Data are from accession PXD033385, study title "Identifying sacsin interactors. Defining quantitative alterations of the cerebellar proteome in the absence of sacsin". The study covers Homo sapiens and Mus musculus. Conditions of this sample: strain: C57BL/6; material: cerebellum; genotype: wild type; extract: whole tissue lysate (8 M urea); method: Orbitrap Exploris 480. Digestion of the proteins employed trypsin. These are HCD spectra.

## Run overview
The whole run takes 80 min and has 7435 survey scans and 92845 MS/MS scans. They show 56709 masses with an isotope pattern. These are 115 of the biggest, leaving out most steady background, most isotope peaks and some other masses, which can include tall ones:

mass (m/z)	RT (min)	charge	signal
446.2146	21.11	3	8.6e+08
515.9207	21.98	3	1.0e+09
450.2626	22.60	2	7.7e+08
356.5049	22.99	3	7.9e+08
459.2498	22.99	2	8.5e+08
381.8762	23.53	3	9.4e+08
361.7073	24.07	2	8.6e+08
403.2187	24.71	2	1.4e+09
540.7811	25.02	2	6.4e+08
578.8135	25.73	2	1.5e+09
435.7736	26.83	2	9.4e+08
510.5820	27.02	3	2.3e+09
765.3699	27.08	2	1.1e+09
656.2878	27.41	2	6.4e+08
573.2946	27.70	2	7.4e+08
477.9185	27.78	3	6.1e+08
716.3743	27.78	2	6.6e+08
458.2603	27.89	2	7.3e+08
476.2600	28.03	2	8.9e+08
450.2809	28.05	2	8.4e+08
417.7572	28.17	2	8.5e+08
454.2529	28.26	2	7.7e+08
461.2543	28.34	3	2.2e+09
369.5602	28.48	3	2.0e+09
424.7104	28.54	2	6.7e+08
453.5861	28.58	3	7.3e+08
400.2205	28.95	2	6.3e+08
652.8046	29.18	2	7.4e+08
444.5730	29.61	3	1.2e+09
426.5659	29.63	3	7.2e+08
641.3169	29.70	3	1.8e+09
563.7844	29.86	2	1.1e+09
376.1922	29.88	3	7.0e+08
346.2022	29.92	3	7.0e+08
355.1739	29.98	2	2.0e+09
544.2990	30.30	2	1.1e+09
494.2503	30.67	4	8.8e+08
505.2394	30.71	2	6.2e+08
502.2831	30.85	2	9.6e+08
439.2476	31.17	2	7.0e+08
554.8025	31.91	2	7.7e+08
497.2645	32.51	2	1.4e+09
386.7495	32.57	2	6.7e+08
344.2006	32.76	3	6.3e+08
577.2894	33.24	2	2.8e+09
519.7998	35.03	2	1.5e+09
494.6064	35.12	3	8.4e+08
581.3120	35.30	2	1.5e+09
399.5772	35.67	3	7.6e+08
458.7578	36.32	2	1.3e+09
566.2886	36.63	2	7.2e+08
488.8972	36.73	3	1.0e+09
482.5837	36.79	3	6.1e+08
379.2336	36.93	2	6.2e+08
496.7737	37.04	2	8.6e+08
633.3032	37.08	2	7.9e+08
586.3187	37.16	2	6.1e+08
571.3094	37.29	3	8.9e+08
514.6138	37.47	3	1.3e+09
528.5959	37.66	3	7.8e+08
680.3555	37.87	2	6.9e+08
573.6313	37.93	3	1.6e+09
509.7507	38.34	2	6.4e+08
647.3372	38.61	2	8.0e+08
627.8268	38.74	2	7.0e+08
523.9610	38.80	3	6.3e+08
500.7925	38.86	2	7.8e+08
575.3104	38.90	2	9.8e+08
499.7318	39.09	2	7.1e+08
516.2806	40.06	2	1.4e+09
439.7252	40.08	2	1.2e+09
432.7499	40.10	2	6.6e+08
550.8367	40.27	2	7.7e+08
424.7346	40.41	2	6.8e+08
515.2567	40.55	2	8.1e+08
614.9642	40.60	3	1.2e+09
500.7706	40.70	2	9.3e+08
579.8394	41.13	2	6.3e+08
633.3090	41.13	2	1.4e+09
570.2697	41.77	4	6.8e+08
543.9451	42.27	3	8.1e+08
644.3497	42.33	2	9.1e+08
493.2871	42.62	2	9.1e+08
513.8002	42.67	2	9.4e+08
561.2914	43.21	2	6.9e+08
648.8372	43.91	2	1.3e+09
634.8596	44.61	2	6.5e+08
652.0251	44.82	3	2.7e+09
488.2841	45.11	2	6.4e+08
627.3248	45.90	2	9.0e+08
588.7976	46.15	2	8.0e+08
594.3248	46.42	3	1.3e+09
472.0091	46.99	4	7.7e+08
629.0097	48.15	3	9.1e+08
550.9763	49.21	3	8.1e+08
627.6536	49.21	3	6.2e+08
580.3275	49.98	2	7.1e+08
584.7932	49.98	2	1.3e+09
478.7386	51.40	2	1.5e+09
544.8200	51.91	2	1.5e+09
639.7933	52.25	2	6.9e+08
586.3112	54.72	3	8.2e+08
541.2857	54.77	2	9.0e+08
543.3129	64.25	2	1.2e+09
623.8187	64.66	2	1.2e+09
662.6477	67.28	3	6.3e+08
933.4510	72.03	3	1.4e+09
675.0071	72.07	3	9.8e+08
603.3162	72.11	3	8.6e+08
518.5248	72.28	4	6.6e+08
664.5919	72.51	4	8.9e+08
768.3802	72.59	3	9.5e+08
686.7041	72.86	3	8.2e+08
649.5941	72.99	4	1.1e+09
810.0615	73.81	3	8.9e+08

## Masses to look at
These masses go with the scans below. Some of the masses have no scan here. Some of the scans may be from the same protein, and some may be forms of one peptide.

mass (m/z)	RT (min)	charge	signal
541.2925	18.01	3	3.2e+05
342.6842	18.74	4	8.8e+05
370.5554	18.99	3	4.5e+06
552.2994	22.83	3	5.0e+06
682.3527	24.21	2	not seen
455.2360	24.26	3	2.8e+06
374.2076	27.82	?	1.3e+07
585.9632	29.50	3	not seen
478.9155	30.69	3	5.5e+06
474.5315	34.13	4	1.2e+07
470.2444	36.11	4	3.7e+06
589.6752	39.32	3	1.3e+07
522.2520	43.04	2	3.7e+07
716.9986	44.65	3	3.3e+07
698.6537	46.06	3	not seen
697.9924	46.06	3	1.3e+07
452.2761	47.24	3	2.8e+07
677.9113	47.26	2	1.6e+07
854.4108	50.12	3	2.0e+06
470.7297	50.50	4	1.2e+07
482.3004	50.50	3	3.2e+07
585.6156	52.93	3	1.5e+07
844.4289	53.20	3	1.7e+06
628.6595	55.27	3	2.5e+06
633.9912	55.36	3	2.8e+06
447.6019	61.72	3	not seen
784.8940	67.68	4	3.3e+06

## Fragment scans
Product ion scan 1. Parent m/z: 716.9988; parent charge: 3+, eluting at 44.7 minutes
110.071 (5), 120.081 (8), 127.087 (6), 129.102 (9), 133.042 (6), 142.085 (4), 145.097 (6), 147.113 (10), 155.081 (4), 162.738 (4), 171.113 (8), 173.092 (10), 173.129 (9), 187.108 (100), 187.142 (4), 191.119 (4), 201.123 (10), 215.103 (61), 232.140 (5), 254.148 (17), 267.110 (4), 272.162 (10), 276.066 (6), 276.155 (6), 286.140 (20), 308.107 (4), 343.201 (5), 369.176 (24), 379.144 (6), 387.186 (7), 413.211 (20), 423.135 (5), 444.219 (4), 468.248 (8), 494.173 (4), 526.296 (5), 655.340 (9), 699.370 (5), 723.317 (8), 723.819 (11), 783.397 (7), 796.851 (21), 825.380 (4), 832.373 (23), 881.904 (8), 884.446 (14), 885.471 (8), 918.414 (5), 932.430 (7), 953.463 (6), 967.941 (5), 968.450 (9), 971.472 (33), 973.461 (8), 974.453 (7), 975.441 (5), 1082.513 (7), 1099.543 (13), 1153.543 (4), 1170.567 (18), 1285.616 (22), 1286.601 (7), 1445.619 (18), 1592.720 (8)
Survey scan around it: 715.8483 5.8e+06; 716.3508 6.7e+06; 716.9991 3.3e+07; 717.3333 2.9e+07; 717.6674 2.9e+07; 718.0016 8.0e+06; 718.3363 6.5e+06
Top hit: DVATVAFC[+57.0215]DAQSTQEIHEK
Reliability: near certain, 99%
Source protein: C-terminal-binding protein 1 (Ctbp1, O88712)
Annotated peaks: a(2) at 187.11, b(2) at 215.10, y(8) at 971.47, b(4)-H2O at 369.18, y(14)²⁺ at 832.37, y(13)²⁺ at 796.85, y(3) at 413.21, b(3) at 286.14, y(12) at 1445.62, y(10) at 1170.57, internal VAT-H2O at 254.15, y(7) at 884.45, y(9) at 1099.54, y(12)²⁺ iso1 at 723.82, internal VAT at 272.16, y(1) at 147.11, internal TV at 201.12, internal AT at 173.09, internal TV-CO at 173.13, y(17)²⁺ iso1 at 968.45, y(5) at 655.34, y(1)-H2O at 129.10, y(15)²⁺ at 881.90, b(5)-H2O at 468.25, y(12)²⁺ at 723.32, internal VA at 171.11, immonium F at 120.08, y(9)-NH3 at 1082.51, b(4) at 387.19, y(16)²⁺ at 932.43, y(6) at 783.40, y(2) at 276.16, immonium C(cam) at 133.04, internal AFC[+57.0215] at 379.14, internal AT-CO at 145.10, internal C[+57.0215]D at 276.07, y(8)-H2O at 953.46, y(17)²⁺ at 967.94, y(4) at 526.30, immonium H at 110.07, internal FC[+57.0215]D at 423.14, internal FC[+57.0215] at 308.11, y(10)-NH3 at 1153.54, internal HE at 267.11, internal AT-H2O at 155.08, internal AFC[+57.0215]D at 494.17

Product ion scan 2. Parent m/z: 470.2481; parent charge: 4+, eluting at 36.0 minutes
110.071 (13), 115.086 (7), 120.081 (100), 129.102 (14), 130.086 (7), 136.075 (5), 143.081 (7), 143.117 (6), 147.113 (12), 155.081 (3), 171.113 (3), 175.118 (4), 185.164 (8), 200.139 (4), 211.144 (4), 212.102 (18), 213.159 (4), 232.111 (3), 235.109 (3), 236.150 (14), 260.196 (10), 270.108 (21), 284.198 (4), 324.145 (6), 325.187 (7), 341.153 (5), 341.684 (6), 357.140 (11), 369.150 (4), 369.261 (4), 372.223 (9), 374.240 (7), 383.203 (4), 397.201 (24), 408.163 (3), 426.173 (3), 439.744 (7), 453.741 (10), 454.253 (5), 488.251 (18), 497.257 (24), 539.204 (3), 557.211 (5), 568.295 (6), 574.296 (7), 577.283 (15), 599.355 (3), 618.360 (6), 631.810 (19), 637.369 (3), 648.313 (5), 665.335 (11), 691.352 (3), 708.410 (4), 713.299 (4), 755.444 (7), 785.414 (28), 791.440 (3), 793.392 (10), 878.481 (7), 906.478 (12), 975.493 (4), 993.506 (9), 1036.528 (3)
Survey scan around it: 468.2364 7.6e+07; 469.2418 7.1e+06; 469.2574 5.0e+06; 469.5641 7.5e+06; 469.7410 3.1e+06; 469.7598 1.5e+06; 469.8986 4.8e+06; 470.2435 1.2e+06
Top hit: VIAVNEVGSSHPSLPSER
Reliability: very likely, 90%
Source protein: Neurofascin (Nfasc, Q810U3)
Annotated peaks: y(7) at 785.41, y(4) at 488.25, y(11)²⁺ at 577.28, immonium H at 110.07, a(2) at 185.16, b(2) at 213.16, y(1) at 175.12, b(3) at 284.20, y(13)²⁺ at 691.35

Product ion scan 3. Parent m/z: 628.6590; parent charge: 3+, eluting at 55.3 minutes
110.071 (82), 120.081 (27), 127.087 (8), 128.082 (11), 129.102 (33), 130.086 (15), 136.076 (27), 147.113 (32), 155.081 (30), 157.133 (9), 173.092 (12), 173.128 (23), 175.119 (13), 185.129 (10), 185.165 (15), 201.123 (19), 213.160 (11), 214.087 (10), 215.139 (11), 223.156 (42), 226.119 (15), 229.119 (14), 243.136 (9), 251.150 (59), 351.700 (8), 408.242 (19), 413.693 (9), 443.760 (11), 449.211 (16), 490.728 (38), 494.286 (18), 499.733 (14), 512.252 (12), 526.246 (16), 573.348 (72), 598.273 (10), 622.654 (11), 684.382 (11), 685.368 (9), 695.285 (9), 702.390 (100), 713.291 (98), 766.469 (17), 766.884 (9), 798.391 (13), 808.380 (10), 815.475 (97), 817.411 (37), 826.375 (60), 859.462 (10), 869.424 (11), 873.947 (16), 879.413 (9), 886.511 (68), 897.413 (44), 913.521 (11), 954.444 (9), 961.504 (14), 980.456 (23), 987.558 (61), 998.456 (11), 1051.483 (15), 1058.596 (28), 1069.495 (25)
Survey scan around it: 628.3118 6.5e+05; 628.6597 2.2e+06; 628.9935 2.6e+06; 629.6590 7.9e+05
Top hit: HLTMDDLATALEGNRVK
Reliability: near certain, 99%
Source protein: Branched-chain-amino-acid aminotransferase, cytosolic (Bcat1, P24288)
Annotated peaks: y(6) at 702.39, b(6) at 713.29, y(7) at 815.48, immonium H at 110.07, y(5) at 573.35, y(8) at 886.51, y(9) at 987.56, b(7) at 826.38, b(2) at 251.15, b(8) at 897.41, a(2) at 223.16, b(9)-H2O²⁺ at 490.73, y(15)²⁺ at 817.41, y(1)-H2O at 129.10, y(1) at 147.11, internal AT-H2O at 155.08, y(10) at 1058.60, b(10) at 1069.50, b(9)-H2O at 980.46, y(7)²⁺ at 408.24, internal DL-CO at 201.12, y(9)²⁺ at 494.29, b(8)²⁺ at 449.21, y(16)²⁺ at 873.95, b(10)-H2O²⁺ at 526.25, y(1)-NH3 at 130.09, b(10)-H2O at 1051.48, b(9)²⁺ at 499.73, internal DL at 229.12, internal AT at 173.09, b(9) at 998.46, y(6)-H2O at 684.38, b(16)²⁺ at 869.42, precursor-H2O³⁺ at 622.65, y(8)²⁺ at 443.76, internal LT at 215.14, b(5) at 598.27, b(7)-H2O at 808.38, internal LA at 185.13, y(6)-NH3 at 685.37, y(14)²⁺ at 766.88, b(8)-H2O at 879.41, b(6)-H2O at 695.29, internal LA-CO at 157.13, internal LE at 243.14, b(7)²⁺ at 413.69, y(6)²⁺ at 351.70

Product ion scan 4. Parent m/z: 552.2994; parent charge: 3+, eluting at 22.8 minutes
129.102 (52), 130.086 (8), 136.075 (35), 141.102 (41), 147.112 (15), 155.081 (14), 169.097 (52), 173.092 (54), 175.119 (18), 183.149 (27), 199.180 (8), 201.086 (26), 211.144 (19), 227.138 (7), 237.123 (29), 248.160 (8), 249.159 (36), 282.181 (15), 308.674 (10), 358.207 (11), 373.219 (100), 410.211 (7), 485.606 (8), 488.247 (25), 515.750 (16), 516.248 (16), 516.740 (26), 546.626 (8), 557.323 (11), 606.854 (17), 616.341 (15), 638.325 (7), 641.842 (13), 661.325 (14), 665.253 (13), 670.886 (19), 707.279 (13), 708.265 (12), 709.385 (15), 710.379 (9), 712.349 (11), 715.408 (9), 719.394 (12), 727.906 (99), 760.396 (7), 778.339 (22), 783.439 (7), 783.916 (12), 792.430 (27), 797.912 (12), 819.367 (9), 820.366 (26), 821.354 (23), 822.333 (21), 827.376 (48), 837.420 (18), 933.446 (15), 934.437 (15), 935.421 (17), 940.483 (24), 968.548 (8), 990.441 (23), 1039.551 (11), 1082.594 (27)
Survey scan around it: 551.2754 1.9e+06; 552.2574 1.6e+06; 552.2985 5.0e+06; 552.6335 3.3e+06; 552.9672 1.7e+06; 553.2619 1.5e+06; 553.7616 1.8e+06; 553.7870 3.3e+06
Top hit: AENQVRLEVKDPTR
Reliability: near certain, 99%
Source protein: Neurofascin (Nfasc, Q810U3)
Annotated peaks: y(3) at 373.22, y(12)²⁺ at 727.91, a(2) at 173.09, y(13)²⁺ at 792.43, b(2) at 201.09, y(4) at 488.25, b(8) at 940.48, y(11)²⁺ at 670.89, y(1) at 175.12, y(10)²⁺ at 606.85, y(5) at 616.34, b(11)²⁺ at 641.84, y(12)-NH3²⁺ at 719.39, y(13)-NH3²⁺ at 783.92, y(9)²⁺ at 557.32, b(9) at 1039.55, y(6)²⁺ at 358.21, y(5)²⁺ at 308.67, y(6) at 715.41, precursor-NH3³⁺ at 546.63, y(12)³⁺ at 485.61

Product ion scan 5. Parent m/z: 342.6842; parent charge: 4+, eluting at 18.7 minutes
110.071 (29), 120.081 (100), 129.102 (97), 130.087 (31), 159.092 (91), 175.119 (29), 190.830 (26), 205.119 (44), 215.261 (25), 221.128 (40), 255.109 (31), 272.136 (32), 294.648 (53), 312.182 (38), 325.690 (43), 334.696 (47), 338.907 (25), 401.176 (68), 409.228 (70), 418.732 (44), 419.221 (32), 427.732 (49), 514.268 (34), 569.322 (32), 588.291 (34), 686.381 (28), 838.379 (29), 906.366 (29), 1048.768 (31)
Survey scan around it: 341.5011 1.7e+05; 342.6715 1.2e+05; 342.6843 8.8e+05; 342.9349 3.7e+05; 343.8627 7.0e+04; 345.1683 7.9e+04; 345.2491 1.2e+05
Top hit: DRELWVREHK
Reliability: near certain, 99%
Source protein: Growth arrest-specific protein 7 (Gas7, Q60780)
Annotated peaks: y(1)-H2O at 129.10, immonium W at 159.09, b(3) at 401.18, y(6)²⁺ at 427.73, y(5)²⁺ at 334.70, y(6)-H2O²⁺ at 418.73, y(5)-H2O²⁺ at 325.69, b(4) at 514.27, y(6)-NH3²⁺ at 419.22, b(2) at 272.14, y(4) at 569.32, y(1)-NH3 at 130.09, b(2)-NH3 at 255.11, immonium H at 110.07

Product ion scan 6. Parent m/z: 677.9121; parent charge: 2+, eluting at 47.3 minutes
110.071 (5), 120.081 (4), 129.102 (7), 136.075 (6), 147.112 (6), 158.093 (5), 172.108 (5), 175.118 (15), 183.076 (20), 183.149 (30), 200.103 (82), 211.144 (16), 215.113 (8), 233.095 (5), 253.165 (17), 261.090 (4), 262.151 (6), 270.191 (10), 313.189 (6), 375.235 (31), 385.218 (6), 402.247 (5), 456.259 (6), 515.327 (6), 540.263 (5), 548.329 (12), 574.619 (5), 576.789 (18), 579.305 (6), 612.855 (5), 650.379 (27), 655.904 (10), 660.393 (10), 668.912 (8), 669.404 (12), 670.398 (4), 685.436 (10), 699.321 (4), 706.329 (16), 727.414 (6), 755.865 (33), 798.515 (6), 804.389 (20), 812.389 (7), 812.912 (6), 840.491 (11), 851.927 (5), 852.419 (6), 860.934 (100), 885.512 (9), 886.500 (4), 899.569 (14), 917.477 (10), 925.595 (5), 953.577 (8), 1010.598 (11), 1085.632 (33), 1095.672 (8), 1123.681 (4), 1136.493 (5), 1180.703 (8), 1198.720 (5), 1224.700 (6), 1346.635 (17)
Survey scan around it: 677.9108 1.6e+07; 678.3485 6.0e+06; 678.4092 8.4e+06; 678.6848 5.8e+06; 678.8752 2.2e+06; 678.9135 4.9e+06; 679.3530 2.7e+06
Top hit: IRGETLGIIGLGR
Reliability: near certain, 99%
Source protein: C-terminal-binding protein 1 (Ctbp1, O88712)
Annotated peaks: y(11) at 1085.63, b(2)-NH3 at 253.17, y(1) at 175.12, y(9) at 899.57, precursor-NH3²⁺ at 669.40, b(10) at 1010.60, b(8) at 840.49, y(7) at 685.44, b(2) at 270.19, precursor-H2O²⁺ at 668.91, y(2)-NH3 at 215.11, b(12) at 1180.70, b(9) at 953.58, y(4)-NH3 at 385.22, b(7) at 727.41, y(12)-NH3 at 1224.70, y(5) at 515.33, y(8) at 798.52, b(4) at 456.26, y(4) at 402.25, y(12)-NH3²⁺ at 612.86, y(1)-NH3 at 158.09, b(6) at 670.40, b(11) at 1123.68

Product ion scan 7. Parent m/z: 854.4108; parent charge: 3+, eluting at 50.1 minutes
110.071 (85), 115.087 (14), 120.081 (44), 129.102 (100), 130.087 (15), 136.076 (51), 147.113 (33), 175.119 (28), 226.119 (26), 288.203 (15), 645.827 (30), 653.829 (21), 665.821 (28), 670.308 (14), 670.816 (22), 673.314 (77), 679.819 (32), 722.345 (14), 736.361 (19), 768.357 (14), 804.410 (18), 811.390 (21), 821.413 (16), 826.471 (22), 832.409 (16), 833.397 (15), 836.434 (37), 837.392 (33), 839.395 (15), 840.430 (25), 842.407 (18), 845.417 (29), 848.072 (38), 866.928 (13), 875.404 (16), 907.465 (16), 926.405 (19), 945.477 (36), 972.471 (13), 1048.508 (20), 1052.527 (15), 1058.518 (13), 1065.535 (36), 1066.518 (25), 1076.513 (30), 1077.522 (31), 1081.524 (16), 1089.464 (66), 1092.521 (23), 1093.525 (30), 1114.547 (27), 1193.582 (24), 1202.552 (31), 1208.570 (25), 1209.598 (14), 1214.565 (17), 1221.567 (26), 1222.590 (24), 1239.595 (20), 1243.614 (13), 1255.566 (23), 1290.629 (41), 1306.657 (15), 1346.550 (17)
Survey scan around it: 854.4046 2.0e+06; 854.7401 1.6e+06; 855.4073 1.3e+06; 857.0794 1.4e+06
Top hit: GVAERTPSFM[+15.9949]YPQGTSSSQM[+15.9949]VLR
Reliability: very likely, 90%
Source protein: Neurofascin (Nfasc, Q810U3)
Annotated peaks: a(2) at 129.10, immonium Y at 136.08, immonium F at 120.08, y(7) at 836.43, b(9) at 945.48, b(10) iso1 at 1093.53, y(1) at 175.12, b(11) at 1255.57, b(10) at 1092.52, y(12)²⁺ at 653.83, y(10) at 1081.52, y(2) at 288.20, y(12) at 1306.66, y(11) at 1209.60, y(22)-H2O²⁺ at 1243.61

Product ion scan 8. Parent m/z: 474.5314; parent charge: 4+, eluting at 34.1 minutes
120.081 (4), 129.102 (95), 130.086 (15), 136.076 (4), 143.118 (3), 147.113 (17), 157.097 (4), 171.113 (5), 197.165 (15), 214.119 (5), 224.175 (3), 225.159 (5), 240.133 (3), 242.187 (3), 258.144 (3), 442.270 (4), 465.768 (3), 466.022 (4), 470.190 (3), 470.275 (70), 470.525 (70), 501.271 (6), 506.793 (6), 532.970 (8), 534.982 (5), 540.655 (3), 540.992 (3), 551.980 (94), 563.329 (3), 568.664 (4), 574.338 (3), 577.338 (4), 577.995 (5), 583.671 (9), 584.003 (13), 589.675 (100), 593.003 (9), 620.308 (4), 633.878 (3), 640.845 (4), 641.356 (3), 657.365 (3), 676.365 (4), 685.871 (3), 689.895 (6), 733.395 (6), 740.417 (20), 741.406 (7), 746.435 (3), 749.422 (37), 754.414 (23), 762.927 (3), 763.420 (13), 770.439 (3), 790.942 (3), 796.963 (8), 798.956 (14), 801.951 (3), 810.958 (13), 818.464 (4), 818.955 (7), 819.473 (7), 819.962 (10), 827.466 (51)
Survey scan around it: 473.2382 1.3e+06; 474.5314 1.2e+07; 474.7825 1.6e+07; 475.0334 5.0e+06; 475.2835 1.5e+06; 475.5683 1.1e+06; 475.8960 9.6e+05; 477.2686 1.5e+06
Top hit: KLGVSIREELLRPQEK
Reliability: near certain, 99%
Source protein: Na(+)/H(+) exchange regulatory cofactor NHE-RF1 (Nherf1, P70441)
Annotated peaks: y(15)³⁺ at 589.68, y(1)-H2O at 129.10, y(14)³⁺ at 551.98, precursor-NH3⁴⁺ iso1 at 470.53, precursor-NH3⁴⁺ at 470.28, y(14)²⁺ at 827.47, y(12)²⁺ at 749.42, y(12)-H2O²⁺ at 740.42, y(1) at 147.11, y(1)-NH3 at 130.09, y(13)²⁺ at 798.96, b(15)³⁺ iso1 at 584.00, b(15)³⁺ at 583.67, y(13)³⁺ at 532.97, y(14)-NH3²⁺ at 818.96, y(4) at 501.27, b(9)²⁺ at 506.79, internal LG at 171.11, b(2)-NH3 at 225.16, y(10)-NH3²⁺ at 640.85, b(8)²⁺ at 442.27, y(14)-H2O²⁺ at 818.46, internal GV at 157.10, b(2)-H2O at 224.18, b(14)³⁺ iso1 at 540.99, b(14)³⁺ at 540.66, internal LG-CO at 143.12, b(10)²⁺ at 563.33, b(2) at 242.19, y(2)-H2O at 258.14, y(5) at 657.37

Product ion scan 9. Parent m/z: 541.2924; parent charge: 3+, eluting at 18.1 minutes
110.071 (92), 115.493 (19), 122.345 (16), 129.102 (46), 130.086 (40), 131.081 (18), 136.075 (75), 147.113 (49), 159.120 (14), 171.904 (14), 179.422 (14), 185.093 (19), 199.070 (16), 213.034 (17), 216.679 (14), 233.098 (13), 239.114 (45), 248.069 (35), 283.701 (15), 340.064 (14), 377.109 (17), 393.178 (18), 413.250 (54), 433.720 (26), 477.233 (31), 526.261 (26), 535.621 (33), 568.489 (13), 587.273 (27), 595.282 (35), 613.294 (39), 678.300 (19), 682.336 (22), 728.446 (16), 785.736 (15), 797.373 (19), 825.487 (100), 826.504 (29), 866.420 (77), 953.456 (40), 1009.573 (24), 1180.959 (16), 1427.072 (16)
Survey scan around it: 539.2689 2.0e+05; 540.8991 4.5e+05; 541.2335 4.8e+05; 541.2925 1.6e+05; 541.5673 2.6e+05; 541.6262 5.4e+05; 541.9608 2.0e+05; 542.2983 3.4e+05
Top hit: HTTSVSPSPAGRSPLK
Reliability: very likely, 90%
Source protein: Dedicator of cytokinesis protein 4 (Dock4, P59764)
Annotated peaks: y(8) at 825.49, immonium H at 110.07, y(8)²⁺ at 413.25, y(1) at 147.11, y(1)-H2O at 129.10, b(2) at 239.11, y(1)-NH3 at 130.09, b(6) at 613.29, b(6)-H2O at 595.28, precursor-NH3³⁺ at 535.62, b(5) at 526.26, y(10) at 1009.57, b(8) at 797.37, internal SP at 185.09, y(7) at 728.45
Probably co-isolated: SC[+57.0215]EAGYSPSYKEDK/3 at m/z 540.90, with b(2) at 248.07, b(3) at 377.11, y(5) at 682.34, y(7) at 866.42, y(8) at 953.46

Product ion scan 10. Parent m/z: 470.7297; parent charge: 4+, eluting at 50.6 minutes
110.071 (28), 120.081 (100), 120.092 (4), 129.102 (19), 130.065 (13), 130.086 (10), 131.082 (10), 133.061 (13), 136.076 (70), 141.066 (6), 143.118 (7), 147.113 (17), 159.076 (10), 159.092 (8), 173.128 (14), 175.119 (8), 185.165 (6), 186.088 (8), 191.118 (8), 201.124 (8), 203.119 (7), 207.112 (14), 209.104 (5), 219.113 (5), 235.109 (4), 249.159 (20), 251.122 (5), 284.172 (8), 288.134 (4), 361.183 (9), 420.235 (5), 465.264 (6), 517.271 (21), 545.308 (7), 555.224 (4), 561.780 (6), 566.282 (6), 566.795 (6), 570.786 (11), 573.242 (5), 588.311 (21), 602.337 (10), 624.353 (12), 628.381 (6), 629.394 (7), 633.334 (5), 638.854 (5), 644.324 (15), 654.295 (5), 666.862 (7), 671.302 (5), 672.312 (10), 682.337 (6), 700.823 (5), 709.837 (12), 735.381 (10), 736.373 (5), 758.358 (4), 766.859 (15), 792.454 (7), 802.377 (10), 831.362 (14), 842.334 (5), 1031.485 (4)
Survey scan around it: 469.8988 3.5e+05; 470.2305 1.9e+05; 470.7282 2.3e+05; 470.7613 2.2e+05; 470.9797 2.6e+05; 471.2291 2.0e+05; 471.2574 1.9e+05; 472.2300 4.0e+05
Top hit: LYANMFERLAEEEHK
Reliability: near certain, 99%
Source protein: Peptidyl-prolyl cis-trans isomerase FKBP4 (Fkbp4, P30416)
Annotated peaks: immonium F at 120.08, immonium Y at 136.08, immonium H at 110.07, a(2) at 249.16, y(1)-H2O at 129.10, y(1) at 147.11, y(12)²⁺ at 766.86, y(10)²⁺ at 644.32, y(3)²⁺ at 207.11, y(11)²⁺ at 709.84, y(9)²⁺ at 570.79, y(13)²⁺ at 802.38, y(1)-NH3 at 130.09, y(2) at 284.17, internal AN at 186.09, y(9)-H2O²⁺ at 561.78, y(11)-H2O²⁺ at 700.82, y(5) at 671.30, y(12)-NH3²⁺ at 758.36, internal YA at 235.11

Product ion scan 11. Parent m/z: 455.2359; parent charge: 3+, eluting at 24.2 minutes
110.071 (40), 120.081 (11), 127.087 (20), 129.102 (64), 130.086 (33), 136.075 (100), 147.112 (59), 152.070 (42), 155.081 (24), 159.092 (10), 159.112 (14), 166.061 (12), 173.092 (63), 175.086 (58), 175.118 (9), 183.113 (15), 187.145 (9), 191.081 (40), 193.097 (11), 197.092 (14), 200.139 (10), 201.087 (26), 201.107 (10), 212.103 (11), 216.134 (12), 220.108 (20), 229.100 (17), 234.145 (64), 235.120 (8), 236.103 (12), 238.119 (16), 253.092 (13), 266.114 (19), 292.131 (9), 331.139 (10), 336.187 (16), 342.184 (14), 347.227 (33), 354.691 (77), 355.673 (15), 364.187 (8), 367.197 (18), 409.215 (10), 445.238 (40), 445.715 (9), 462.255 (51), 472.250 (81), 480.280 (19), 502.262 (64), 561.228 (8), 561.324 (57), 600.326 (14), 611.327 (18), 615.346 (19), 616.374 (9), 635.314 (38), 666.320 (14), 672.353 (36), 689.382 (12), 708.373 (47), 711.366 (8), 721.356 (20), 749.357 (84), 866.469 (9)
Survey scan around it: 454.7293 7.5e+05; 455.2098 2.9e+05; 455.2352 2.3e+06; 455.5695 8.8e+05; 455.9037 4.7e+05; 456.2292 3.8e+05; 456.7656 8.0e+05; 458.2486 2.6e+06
Top hit: RLSDYNIGPNSK
Reliability: near certain, 99%
Source protein: Ubiquitin-like protein 4A (Ubl4a, P21126)
Annotated peaks: immonium Y at 136.08, b(6) at 749.36, b(4) at 472.25, y(5) at 502.26, y(1)-H2O at 129.10, y(2) at 234.15, y(1) at 147.11, y(4) at 445.24, b(5) at 635.31, y(1)-NH3 at 130.09, b(2)-NH3²⁺ at 127.09, y(6) at 615.35, y(2)-H2O at 216.13

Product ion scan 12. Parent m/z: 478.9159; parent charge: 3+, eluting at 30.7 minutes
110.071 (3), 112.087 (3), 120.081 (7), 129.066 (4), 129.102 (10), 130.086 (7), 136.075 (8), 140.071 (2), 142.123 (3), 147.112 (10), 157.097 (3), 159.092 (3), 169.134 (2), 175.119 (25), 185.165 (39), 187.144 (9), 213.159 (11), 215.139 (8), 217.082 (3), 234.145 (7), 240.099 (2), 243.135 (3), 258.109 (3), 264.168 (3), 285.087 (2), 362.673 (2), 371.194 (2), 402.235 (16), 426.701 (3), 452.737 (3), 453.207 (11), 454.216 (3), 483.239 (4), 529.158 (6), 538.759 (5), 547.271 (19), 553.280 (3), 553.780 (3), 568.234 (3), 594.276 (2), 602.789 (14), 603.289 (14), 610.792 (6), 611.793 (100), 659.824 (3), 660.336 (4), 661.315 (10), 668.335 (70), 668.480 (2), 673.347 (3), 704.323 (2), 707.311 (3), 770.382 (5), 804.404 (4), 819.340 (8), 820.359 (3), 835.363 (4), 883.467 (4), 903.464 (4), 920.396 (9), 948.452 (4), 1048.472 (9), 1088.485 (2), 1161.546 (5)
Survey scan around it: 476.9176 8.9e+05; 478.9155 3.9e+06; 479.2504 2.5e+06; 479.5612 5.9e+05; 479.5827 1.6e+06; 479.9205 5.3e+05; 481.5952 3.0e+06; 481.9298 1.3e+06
Top hit: VLEQLQRDYDR
Reliability: near certain, 99%
Source protein: Ubiquitin-like protein 4A (Ubl4a, P21126)
Annotated peaks: y(9)²⁺ at 611.79, y(10)²⁺ at 668.34, a(2) at 185.17, y(1) at 175.12, y(8)²⁺ at 547.27, y(9)-H2O²⁺ iso1 at 603.29, y(9)-H2O²⁺ at 602.79, y(3) at 453.21, b(2) at 213.16, internal LE-CO at 215.14, immonium Y at 136.08, y(8)-NH3²⁺ at 538.76, y(6)-NH3 at 835.36, y(7)²⁺ at 483.24, y(7)-NH3 at 948.45, y(6)²⁺ at 426.70, y(10)-NH3²⁺ at 659.82, y(5)-NH3 at 707.31, internal LE at 243.14, internal EQ at 258.11, immonium R-NH3 at 112.09, y(4) at 568.23, internal LEQ at 371.19, internal EQ-H2O at 240.10, y(5)²⁺ at 362.67

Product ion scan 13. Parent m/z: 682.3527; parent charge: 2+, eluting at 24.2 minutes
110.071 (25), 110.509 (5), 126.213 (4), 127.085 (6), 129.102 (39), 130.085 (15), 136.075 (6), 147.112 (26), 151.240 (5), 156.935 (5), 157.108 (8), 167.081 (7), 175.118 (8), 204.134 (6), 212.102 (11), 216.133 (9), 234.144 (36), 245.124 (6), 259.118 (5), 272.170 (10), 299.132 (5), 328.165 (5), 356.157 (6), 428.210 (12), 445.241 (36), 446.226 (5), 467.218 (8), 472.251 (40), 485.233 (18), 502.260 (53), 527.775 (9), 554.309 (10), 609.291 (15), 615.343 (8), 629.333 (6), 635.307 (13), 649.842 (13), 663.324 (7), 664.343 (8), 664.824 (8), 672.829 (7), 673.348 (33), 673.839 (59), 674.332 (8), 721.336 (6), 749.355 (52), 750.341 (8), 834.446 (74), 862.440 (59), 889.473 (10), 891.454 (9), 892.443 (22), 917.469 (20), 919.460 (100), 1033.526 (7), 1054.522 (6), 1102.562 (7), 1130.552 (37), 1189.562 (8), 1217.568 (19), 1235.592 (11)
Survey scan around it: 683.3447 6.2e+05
Same neutral mass as scan 11, in a different charge state and at about the same time. The peaks in common include scan 11's b(4), b(5), b(6), y(1), y(2), y(4), y(5) and y(6).
Top hit: RLSDYNIGPNSK
Reliability: near certain, 99%
Source protein: Ubiquitin-like protein 4A (Ubl4a, P21126)
Annotated peaks: b(8) at 919.46, a(7) at 834.45, b(7) at 862.44, precursor-NH3²⁺ at 673.84, y(5) at 502.26, b(6) at 749.36, b(4) at 472.25, y(1)-H2O at 129.10, b(10) at 1130.55, y(2) at 234.14, y(4) at 445.24, precursor-H2O²⁺ at 673.35, y(1) at 147.11, y(8) at 892.44, y(5)-NH3 at 485.23, b(11)²⁺ at 609.29, y(1)-NH3 at 130.09, b(5) at 635.31, y(4)-NH3 at 428.21, internal PN at 212.10, y(2)-H2O at 216.13, y(6) at 615.34, a(10) at 1102.56, immonium Y at 136.08, internal GPNS at 356.16, internal PNS at 299.13

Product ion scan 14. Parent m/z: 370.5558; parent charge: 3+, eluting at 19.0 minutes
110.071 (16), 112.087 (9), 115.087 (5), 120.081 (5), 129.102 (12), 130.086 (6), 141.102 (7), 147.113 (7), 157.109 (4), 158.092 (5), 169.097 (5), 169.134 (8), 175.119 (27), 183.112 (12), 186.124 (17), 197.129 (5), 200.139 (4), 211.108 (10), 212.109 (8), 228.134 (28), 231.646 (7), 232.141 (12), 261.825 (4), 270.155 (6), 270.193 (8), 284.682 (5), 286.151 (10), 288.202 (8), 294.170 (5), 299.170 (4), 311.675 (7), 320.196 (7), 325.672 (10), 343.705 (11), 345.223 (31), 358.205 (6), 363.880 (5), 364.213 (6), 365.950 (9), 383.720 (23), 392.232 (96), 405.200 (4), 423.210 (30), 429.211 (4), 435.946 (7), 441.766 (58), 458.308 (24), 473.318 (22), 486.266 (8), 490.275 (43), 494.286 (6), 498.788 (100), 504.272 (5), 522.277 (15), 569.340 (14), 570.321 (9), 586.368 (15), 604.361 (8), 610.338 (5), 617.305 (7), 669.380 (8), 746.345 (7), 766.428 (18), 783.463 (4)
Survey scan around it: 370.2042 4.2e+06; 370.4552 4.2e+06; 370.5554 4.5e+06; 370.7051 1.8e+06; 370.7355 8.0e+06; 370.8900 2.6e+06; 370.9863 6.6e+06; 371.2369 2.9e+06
Top hit: LNVPVRQQR
Reliability: near certain, 99%
Source protein: Ubiquitin-like protein 4A (Ubl4a, P21126)
Annotated peaks: y(8)²⁺ at 498.79, y(6)²⁺ at 392.23, y(7)²⁺ at 441.77, y(8)-NH3²⁺ at 490.28, b(2) at 228.13, y(1) at 175.12, y(6)-NH3²⁺ at 383.72, y(6)-NH3 at 766.43, y(5)²⁺ at 343.71, y(2)-NH3 at 286.15, b(2)-NH3 at 211.11, immonium R-NH3 at 112.09, y(5)-NH3 at 669.38, internal VP-CO at 169.13, internal VP at 197.13, y(1)-NH3 at 158.09, y(4)²⁺ at 294.17, y(6) at 783.46, y(1)-H2O at 157.11, y(6)³⁺ at 261.83, a(2) at 200.14

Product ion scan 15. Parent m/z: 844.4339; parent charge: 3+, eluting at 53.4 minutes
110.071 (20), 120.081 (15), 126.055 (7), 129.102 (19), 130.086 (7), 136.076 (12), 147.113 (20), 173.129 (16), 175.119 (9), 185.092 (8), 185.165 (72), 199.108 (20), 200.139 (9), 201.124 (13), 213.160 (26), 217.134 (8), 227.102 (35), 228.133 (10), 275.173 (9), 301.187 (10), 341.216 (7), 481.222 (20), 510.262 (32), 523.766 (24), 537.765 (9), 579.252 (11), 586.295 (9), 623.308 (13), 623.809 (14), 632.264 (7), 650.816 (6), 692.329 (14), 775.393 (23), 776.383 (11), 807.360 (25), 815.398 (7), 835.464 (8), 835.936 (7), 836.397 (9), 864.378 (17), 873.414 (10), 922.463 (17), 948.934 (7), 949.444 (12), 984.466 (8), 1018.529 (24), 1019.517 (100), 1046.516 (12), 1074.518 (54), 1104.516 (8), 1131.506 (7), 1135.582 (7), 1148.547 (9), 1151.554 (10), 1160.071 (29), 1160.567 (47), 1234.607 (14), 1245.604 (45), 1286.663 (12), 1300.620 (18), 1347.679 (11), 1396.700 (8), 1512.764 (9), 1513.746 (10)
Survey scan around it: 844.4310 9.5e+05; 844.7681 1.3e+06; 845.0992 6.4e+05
Top hit: VIPSQEHLDGPLPEPFSNGEIQK
Reliability: very likely, 90%
Source protein: Na(+)/H(+) exchange regulatory cofactor NHE-RF1 (Nherf1, P70441)
Annotated peaks: b(9) at 1019.52, a(2) at 185.17, y(21)²⁺ iso1 at 1160.57, y(11) at 1245.60, internal PE at 227.10, b(9)²⁺ at 510.26, y(21)²⁺ at 1160.07, b(2) at 213.16, y(7) at 775.39, y(1) at 147.11, immonium H at 110.07, internal PE-CO at 199.11, y(1)-H2O at 129.10, y(8) at 922.46, immonium F at 120.08, y(11)²⁺ iso1 at 623.81, y(11)²⁺ at 623.31, b(12) at 1286.66, internal PSQEH at 579.25, y(21)-NH3²⁺ at 1151.55, y(10) at 1148.55, b(14) at 1512.76, y(2) at 275.17, internal PS at 185.09, y(1)-NH3 at 130.09, internal PFSNGE at 632.26

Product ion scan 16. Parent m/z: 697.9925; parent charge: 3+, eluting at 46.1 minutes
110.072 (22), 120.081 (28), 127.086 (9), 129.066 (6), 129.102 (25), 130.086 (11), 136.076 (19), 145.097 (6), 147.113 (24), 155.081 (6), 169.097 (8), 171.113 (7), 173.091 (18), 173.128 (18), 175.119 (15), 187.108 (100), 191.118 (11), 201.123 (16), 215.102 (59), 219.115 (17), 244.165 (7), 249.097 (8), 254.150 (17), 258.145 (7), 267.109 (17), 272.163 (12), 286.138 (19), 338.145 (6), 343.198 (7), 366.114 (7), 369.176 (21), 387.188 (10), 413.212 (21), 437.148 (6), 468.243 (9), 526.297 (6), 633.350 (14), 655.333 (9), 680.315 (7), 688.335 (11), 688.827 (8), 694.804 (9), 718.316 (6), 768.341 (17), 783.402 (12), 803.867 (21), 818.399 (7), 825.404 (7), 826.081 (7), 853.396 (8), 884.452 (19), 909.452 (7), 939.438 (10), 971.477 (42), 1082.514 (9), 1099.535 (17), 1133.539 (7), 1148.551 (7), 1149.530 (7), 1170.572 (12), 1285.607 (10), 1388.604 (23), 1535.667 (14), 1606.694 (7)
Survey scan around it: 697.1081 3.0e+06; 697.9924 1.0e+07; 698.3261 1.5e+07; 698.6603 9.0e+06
Compared with scan 1, the neutral mass is about 57.02 Da lighter. Shared peaks include that scan's y(3), y(4), y(5), y(6), y(7), y(8), y(9) and y(10). Shifted by that mass, divided by the ion's charge: scan 1's y(12) to 1388.60, y(12)²⁺ to 694.80, y(13)²⁺ to 768.34, y(14)²⁺ to 803.87, y(15)²⁺ to 853.40.
Top hit: DVATVAFCDAQSTQEIHEK
Reliability: near certain, 99%
Source protein: C-terminal-binding protein 1 (Ctbp1, O88712)
Annotated peaks: a(2) at 187.11, b(2) at 215.10, y(8) at 971.48, immonium F at 120.08, y(1)-H2O at 129.10, y(1) at 147.11, y(12) at 1388.60, immonium H at 110.07, y(14)²⁺ at 803.87, b(4)-H2O at 369.18, y(3) at 413.21, y(7) at 884.45, b(3) at 286.14, internal TV-CO at 173.13, internal AT at 173.09, y(9) at 1099.54, y(13)²⁺ at 768.34, internal HE at 267.11, internal TV at 201.12, y(13) at 1535.67, y(10) at 1170.57, y(6) at 783.40, y(1)-NH3 at 130.09, y(17)²⁺ at 939.44, y(11) at 1285.61, b(4) at 387.19, y(12)²⁺ at 694.80, y(5) at 655.33, b(5)-H2O at 468.24, y(9)-NH3 at 1082.51, y(15)²⁺ at 853.40, internal HE-H2O at 249.10, a(3) at 258.15, y(14) at 1606.69, internal VA at 171.11, internal ATVA at 343.20, internal AT-CO at 145.10, y(4) at 526.30, internal AT-H2O at 155.08, internal AFCD at 437.15

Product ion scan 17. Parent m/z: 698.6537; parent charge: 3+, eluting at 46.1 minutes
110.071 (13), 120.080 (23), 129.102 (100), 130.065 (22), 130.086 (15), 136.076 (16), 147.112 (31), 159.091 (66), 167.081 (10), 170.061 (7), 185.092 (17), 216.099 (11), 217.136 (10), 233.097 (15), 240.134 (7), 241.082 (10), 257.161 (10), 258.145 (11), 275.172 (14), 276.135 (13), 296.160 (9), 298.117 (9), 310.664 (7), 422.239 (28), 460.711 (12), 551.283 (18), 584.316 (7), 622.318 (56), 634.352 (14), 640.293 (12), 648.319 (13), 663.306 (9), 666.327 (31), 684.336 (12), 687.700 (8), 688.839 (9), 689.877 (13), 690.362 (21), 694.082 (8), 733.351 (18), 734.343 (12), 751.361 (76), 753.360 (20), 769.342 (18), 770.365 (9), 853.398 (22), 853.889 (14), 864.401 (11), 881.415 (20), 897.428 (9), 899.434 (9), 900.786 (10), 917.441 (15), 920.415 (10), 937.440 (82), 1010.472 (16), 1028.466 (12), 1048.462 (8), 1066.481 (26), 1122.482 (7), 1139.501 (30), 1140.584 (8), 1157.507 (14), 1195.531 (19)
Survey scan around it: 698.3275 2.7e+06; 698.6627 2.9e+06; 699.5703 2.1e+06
Top hit: EMKPPTSQEEWEAEFQK
Reliability: near certain, 99%
Source protein: Heme A synthase COX15 (Cox15, Q8BJ03)
Annotated peaks: y(1)-H2O at 129.10, y(7) at 937.44, y(6) at 751.36, immonium W at 159.09, y(5) at 622.32, y(1) at 147.11, b(6)-H2O at 666.33, b(10)-H2O at 1139.50, y(3) at 422.24, y(8) at 1066.48, immonium F at 120.08, y(14)²⁺ at 853.40, b(7)-H2O at 753.36, b(8)-H2O at 881.42, y(9) at 1195.53, y(4) at 551.28, y(6)-H2O at 733.35, b(9)-H2O at 1010.47, y(15)²⁺ at 917.44, y(1)-NH3 at 130.09, a(2) at 233.10, b(10) at 1157.51, y(2) at 275.17, internal FQ at 276.14, b(6) at 684.34, y(7)-NH3²⁺ at 460.71, internal PPTSQE at 640.29, b(9) at 1028.47, y(6)-NH3 at 734.34, y(2)-NH3 at 258.15, internal SQ at 216.10, y(7)-NH3 at 920.42, y(2)-H2O at 257.16, internal PPT at 296.16, b(11)-H2O²⁺ at 663.31, b(8) at 899.43, y(8)-H2O at 1048.46

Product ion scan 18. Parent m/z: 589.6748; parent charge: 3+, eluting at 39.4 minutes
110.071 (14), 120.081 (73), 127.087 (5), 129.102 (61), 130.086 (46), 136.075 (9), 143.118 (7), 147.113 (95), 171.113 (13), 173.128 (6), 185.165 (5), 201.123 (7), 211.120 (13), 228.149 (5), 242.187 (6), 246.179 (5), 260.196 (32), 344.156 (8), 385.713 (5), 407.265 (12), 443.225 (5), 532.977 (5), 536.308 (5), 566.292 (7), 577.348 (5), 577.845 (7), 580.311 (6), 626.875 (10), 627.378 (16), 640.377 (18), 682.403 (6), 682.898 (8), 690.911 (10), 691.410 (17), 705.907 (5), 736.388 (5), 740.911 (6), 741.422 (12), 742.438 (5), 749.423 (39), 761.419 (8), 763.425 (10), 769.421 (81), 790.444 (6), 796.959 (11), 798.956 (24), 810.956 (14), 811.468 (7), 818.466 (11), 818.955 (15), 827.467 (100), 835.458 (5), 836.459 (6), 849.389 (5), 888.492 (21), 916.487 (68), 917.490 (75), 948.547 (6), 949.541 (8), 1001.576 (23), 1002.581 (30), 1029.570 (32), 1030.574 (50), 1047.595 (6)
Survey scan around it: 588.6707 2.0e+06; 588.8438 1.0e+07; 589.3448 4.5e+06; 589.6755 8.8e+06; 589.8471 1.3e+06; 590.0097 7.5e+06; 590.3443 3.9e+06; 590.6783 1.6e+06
Relative to scan 8, the neutral mass is about 128.09 Da lighter. Shared peaks include scan 8's y(1), y(12)²⁺, y(13)²⁺, y(13)³⁺ and y(14)²⁺.
Top hit: LGVSIREELLRPQEK
Reliability: very likely, 90%
Source protein: Na(+)/H(+) exchange regulatory cofactor NHE-RF1 (Nherf1, P70441)
Annotated peaks: y(14)²⁺ at 827.47, y(1) at 147.11, y(1)-H2O at 129.10, y(1)-NH3 at 130.09, y(12)²⁺ at 749.42, y(13)²⁺ at 798.96, y(14)-NH3²⁺ at 818.96, b(14)²⁺ at 810.96, b(2) at 171.11, y(14)-H2O²⁺ at 818.47, a(2) at 143.12, b(12)²⁺ at 682.40, y(13)-NH3²⁺ at 790.44, y(12)-NH3²⁺ at 740.91, a(3) at 242.19, y(13)³⁺ at 532.98, y(11)²⁺ at 705.91
Probably co-isolated: ARIVAEEFLK/2 at m/z 588.34, with y(2) at 260.20, y(3) at 407.27, y(4) at 536.31, b(6) at 640.38, y(6) at 736.39, b(7) at 769.42, y(7) at 835.46, b(8) at 916.49, b(9) at 1029.57

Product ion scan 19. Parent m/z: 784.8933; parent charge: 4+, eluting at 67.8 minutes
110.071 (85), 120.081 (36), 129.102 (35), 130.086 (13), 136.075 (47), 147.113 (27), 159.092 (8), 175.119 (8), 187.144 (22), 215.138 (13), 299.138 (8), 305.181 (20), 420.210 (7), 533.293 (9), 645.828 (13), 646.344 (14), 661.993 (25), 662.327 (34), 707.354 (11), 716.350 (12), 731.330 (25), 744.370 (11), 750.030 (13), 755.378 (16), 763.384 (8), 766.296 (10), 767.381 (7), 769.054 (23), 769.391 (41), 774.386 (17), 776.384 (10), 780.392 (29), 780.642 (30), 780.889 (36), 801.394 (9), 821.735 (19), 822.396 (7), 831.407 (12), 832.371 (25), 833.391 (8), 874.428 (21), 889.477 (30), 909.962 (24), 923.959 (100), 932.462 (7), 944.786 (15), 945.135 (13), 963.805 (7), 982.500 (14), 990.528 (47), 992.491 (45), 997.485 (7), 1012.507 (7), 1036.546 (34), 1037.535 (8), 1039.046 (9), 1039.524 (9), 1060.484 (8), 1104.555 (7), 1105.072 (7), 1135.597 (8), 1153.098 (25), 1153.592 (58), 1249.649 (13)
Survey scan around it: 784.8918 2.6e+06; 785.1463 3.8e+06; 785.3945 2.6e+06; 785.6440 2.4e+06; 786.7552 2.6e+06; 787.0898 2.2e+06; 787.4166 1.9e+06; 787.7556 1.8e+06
Top hit: REGTGTETPMIGDRVFVHYTGWLLDGTK
Reliability: near certain, 99%
Source protein: Peptidyl-prolyl cis-trans isomerase FKBP4 (Fkbp4, P30416)
Annotated peaks: b(17)²⁺ at 923.96, immonium H at 110.07, y(10) at 1153.59, y(9) at 990.53, immonium Y at 136.08, b(18)²⁺ at 992.49, immonium F at 120.08, precursor-NH3⁴⁺ iso1 at 780.89, y(1)-H2O at 129.10, b(18)³⁺ iso1 at 662.33, y(8) at 889.48, precursor-NH3⁴⁺ at 780.64, precursor-H2O⁴⁺ at 780.39, y(1) at 147.11, y(20)²⁺ at 1153.10, b(8) at 832.37, b(18)³⁺ at 661.99, b(7) at 731.33, b(16)²⁺ at 874.43, y(3) at 305.18, b(25)³⁺ at 944.79, y(17)²⁺ at 982.50, y(11)²⁺ at 645.83, b(20)³⁺ at 750.03, y(1)-NH3 at 130.09, b(19)³⁺ at 716.35, y(18)²⁺ at 1039.05, y(5) at 533.29, b(10) at 1060.48, immonium W at 159.09, y(19)²⁺ at 1104.56, y(4) at 420.21, b(26)³⁺ at 963.81, b(27)³⁺ at 997.49

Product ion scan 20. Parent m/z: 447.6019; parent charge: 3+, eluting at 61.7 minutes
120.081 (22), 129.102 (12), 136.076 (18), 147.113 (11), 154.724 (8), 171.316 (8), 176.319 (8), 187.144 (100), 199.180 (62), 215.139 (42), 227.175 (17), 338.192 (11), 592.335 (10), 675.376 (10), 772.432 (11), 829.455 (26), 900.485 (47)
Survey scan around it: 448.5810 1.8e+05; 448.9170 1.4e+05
Top hit: IITLAGPT[-18.0106]NAIFK
Reliability: very likely, 85%
Other possibilities: none of these - long shot, 15%
Source protein: Poly(rC)-binding protein 2 (Pcbp2, Q61990)
Annotated peaks: internal IT-CO at 187.14, a(2) at 199.18, y(9) at 900.49, internal IT at 215.14, y(8) at 829.46, immonium F at 120.08, b(2) at 227.18, y(1)-H2O at 129.10, y(1) at 147.11, y(6)²⁺ at 338.19, y(7) at 772.43, y(6) at 675.38, y(5) at 592.34

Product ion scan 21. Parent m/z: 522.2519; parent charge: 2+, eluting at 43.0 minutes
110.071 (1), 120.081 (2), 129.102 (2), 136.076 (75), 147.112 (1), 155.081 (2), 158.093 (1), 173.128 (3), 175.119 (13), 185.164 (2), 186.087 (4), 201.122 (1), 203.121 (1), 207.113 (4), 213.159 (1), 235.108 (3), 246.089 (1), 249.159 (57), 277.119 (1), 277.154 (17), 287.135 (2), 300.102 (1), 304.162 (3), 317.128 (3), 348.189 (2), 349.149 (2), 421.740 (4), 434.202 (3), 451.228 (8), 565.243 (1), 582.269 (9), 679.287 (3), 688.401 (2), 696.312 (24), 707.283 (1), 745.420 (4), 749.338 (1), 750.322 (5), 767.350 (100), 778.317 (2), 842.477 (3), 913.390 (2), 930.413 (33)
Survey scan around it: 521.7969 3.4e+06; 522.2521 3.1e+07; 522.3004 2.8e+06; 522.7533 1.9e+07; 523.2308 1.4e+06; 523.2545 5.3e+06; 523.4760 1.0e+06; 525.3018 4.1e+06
Top hit: LYANMFER
Reliability: near certain, 99%
Source protein: Peptidyl-prolyl cis-trans isomerase FKBP4 (Fkbp4, P30416)
Annotated peaks: y(6) at 767.35, immonium Y at 136.08, a(2) at 249.16, y(7) at 930.41, y(5) at 696.31, b(2) at 277.15, y(1) at 175.12, y(4) at 582.27, y(3) at 451.23, y(6)-NH3 at 750.32, internal YA-CO at 207.11, internal AN at 186.09, internal ANM at 317.13, y(2) at 304.16, y(3)-NH3 at 434.20, y(5)-NH3 at 679.29, internal YA at 235.11, immonium F at 120.08, b(3) at 348.19, y(2)-NH3 at 287.14, y(7)-NH3 at 913.39, internal YAN at 349.15, internal FE at 277.12, y(1)-NH3 at 158.09, y(4)-NH3 at 565.24, internal NM at 246.09, y(6)-H2O at 749.34

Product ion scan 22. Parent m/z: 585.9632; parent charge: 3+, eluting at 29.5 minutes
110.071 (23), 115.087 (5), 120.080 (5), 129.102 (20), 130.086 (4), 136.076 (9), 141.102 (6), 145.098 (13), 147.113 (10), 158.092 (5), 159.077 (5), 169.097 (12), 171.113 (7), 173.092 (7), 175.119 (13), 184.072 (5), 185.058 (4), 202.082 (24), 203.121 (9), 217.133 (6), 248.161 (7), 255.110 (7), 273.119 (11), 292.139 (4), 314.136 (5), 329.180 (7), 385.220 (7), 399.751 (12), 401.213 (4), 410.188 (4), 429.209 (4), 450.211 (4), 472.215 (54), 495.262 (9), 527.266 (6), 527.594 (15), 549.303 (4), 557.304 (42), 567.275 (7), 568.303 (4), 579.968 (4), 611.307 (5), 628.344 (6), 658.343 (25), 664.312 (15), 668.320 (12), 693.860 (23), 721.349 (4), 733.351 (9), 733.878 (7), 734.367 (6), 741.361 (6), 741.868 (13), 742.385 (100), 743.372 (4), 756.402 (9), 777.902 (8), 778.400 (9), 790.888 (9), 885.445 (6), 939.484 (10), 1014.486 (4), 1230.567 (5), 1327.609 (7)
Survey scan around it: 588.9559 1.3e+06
Top hit: NSAPASMSPDGTRVIPR
Reliability: very likely, 90%
Source protein: Dedicator of cytokinesis protein 4 (Dock4, P59764)
Annotated peaks: y(14)²⁺ at 742.39, y(12)²⁺ at 658.34, b(2) at 202.08, y(13)²⁺ at 693.86, y(1) at 175.12, y(7)²⁺ at 399.75, b(3) at 273.12, y(14)³⁺ at 495.26, y(15)²⁺ iso1 at 778.40, y(15)²⁺ at 777.90, b(3)-H2O at 255.11, y(14)-NH3²⁺ at 733.88, y(1)-NH3 at 158.09, b(2)-H2O at 184.07, b(2)-NH3 at 185.06, y(10)²⁺ at 549.30

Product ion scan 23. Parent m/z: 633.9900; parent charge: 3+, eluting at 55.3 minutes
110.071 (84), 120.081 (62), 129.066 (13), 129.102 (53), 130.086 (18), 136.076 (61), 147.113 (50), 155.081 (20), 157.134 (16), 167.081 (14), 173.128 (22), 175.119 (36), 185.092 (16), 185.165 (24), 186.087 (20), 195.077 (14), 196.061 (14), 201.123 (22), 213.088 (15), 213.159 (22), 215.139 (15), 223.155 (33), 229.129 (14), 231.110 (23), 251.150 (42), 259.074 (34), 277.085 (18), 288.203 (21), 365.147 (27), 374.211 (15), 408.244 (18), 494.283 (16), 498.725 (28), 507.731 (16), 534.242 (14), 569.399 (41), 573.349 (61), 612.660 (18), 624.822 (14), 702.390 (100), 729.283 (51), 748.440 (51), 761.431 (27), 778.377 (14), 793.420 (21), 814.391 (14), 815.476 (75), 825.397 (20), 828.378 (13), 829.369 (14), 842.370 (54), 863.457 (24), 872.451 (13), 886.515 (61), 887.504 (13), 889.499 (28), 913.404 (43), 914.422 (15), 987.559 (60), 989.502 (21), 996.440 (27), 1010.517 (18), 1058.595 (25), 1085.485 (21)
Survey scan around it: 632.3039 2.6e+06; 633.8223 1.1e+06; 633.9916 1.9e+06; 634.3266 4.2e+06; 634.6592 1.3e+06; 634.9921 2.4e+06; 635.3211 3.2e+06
Compared with scan 3, the neutral mass is about 15.99 Da heavier. The peaks in common include scan 3's y(5), y(6), y(7), y(7)²⁺, y(8), y(9), y(9)²⁺ and y(10). Moved by the same mass, divided by the ion's charge: scan 3's b(6) to 729.28, b(7) to 842.37, b(8) to 913.40, b(9)²⁺ to 507.73, b(10) to 1085.49.
Top hit: HLTM[+15.9949]DDLATALEGNRVK
Reliability: near certain, 99%
Source protein: Branched-chain-amino-acid aminotransferase, cytosolic (Bcat1, P24288)
Annotated peaks: y(6) at 702.39, immonium H at 110.07, y(7) at 815.48, y(5) at 573.35, y(8) at 886.52, y(9) at 987.56, b(7) at 842.37, y(1)-H2O at 129.10, b(6) at 729.28, y(1) at 147.11, b(8) at 913.40, b(2) at 251.15, a(2) at 223.16, b(9)-H2O²⁺ at 498.73, b(9)-H2O at 996.44, b(6)²⁺ at 365.15, y(10) at 1058.60, b(10) at 1085.49, y(7)²⁺ at 408.24, y(1)-NH3 at 130.09, precursor-CH4SO³⁺ at 612.66, b(9)²⁺ at 507.73, y(9)²⁺ at 494.28, internal LT at 215.14, b(7)-CH4SO at 778.38, b(10)-H2O²⁺ at 534.24

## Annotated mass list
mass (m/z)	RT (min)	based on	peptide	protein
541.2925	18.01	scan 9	HTTSVSPSPAGRSPLK	Dock4
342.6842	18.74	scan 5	DRELWVREHK	Gas7
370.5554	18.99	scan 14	LNVPVRQQR	Ubl4a
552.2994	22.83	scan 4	AENQVRLEVKDPTR	Nfasc
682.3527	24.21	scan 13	RLSDYNIGPNSK	Ubl4a
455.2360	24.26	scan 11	RLSDYNIGPNSK	Ubl4a
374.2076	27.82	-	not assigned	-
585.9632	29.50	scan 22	NSAPASMSPDGTRVIPR	Dock4
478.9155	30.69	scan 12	VLEQLQRDYDR	Ubl4a
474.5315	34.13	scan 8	KLGVSIREELLRPQEK	Nherf1
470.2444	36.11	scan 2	VIAVNEVGSSHPSLPSER	Nfasc
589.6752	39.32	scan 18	LGVSIREELLRPQEK	Nherf1
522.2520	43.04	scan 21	LYANMFER	Fkbp4
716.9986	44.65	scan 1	DVATVAFC[+57.0215]DAQSTQEIHEK	Ctbp1
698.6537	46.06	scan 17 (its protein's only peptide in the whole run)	EMKPPTSQEEWEAEFQK	Cox15 (rests on one peptide)
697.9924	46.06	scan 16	DVATVAFCDAQSTQEIHEK	Ctbp1
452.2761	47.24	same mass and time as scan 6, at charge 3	IRGETLGIIGLGR	Ctbp1
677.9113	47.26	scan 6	IRGETLGIIGLGR	Ctbp1
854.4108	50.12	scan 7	GVAERTPSFM[+15.9949]YPQGTSSSQM[+15.9949]VLR	Nfasc
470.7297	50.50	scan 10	LYANMFERLAEEEHK	Fkbp4
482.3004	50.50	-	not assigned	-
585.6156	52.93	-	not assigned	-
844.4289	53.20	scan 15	VIPSQEHLDGPLPEPFSNGEIQK	Nherf1
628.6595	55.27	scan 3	HLTMDDLATALEGNRVK	Bcat1
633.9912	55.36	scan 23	HLTM[+15.9949]DDLATALEGNRVK	Bcat1
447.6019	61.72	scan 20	IITLAGPT[-18.0106]NAIFK	Pcbp2
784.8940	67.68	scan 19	REGTGTETPMIGDRVFVHYTGWLLDGTK	Fkbp4

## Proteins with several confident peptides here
- Scans 1, 6 and 16: 2 peptides of C-terminal-binding protein 1 (Ctbp1, O88712). These scans cover residues 47-65 and 172-184 of its 441 residues.
- Scans 2, 4 and 7: 3 peptides of Neurofascin (Nfasc, Q810U3). These scans cover residues 238-260, 510-523 and 702-719 of its 1240 residues.
- Scans 8, 15 and 18: 3 peptides of Na(+)/H(+) exchange regulatory cofactor NHE-RF1 (Nherf1, P70441). These scans cover residues 101-116 and 239-261 of its 355 residues.
- Scans 9 and 22: 2 peptides of Dedicator of cytokinesis protein 4 (Dock4, P59764). These scans cover residues 1622-1638 and 1812-1827 of its 1978 residues.
- Scans 10, 19 and 21: 3 peptides of Peptidyl-prolyl cis-trans isomerase FKBP4 (Fkbp4, P30416). These scans cover residues 39-66 and 410-424 of its 458 residues.
- Scans 11, 12, 13 and 14: 3 peptides of Ubiquitin-like protein 4A (Ubl4a, P21126). These scans cover residues 34-42, 55-66 and 115-125 of its 157 residues.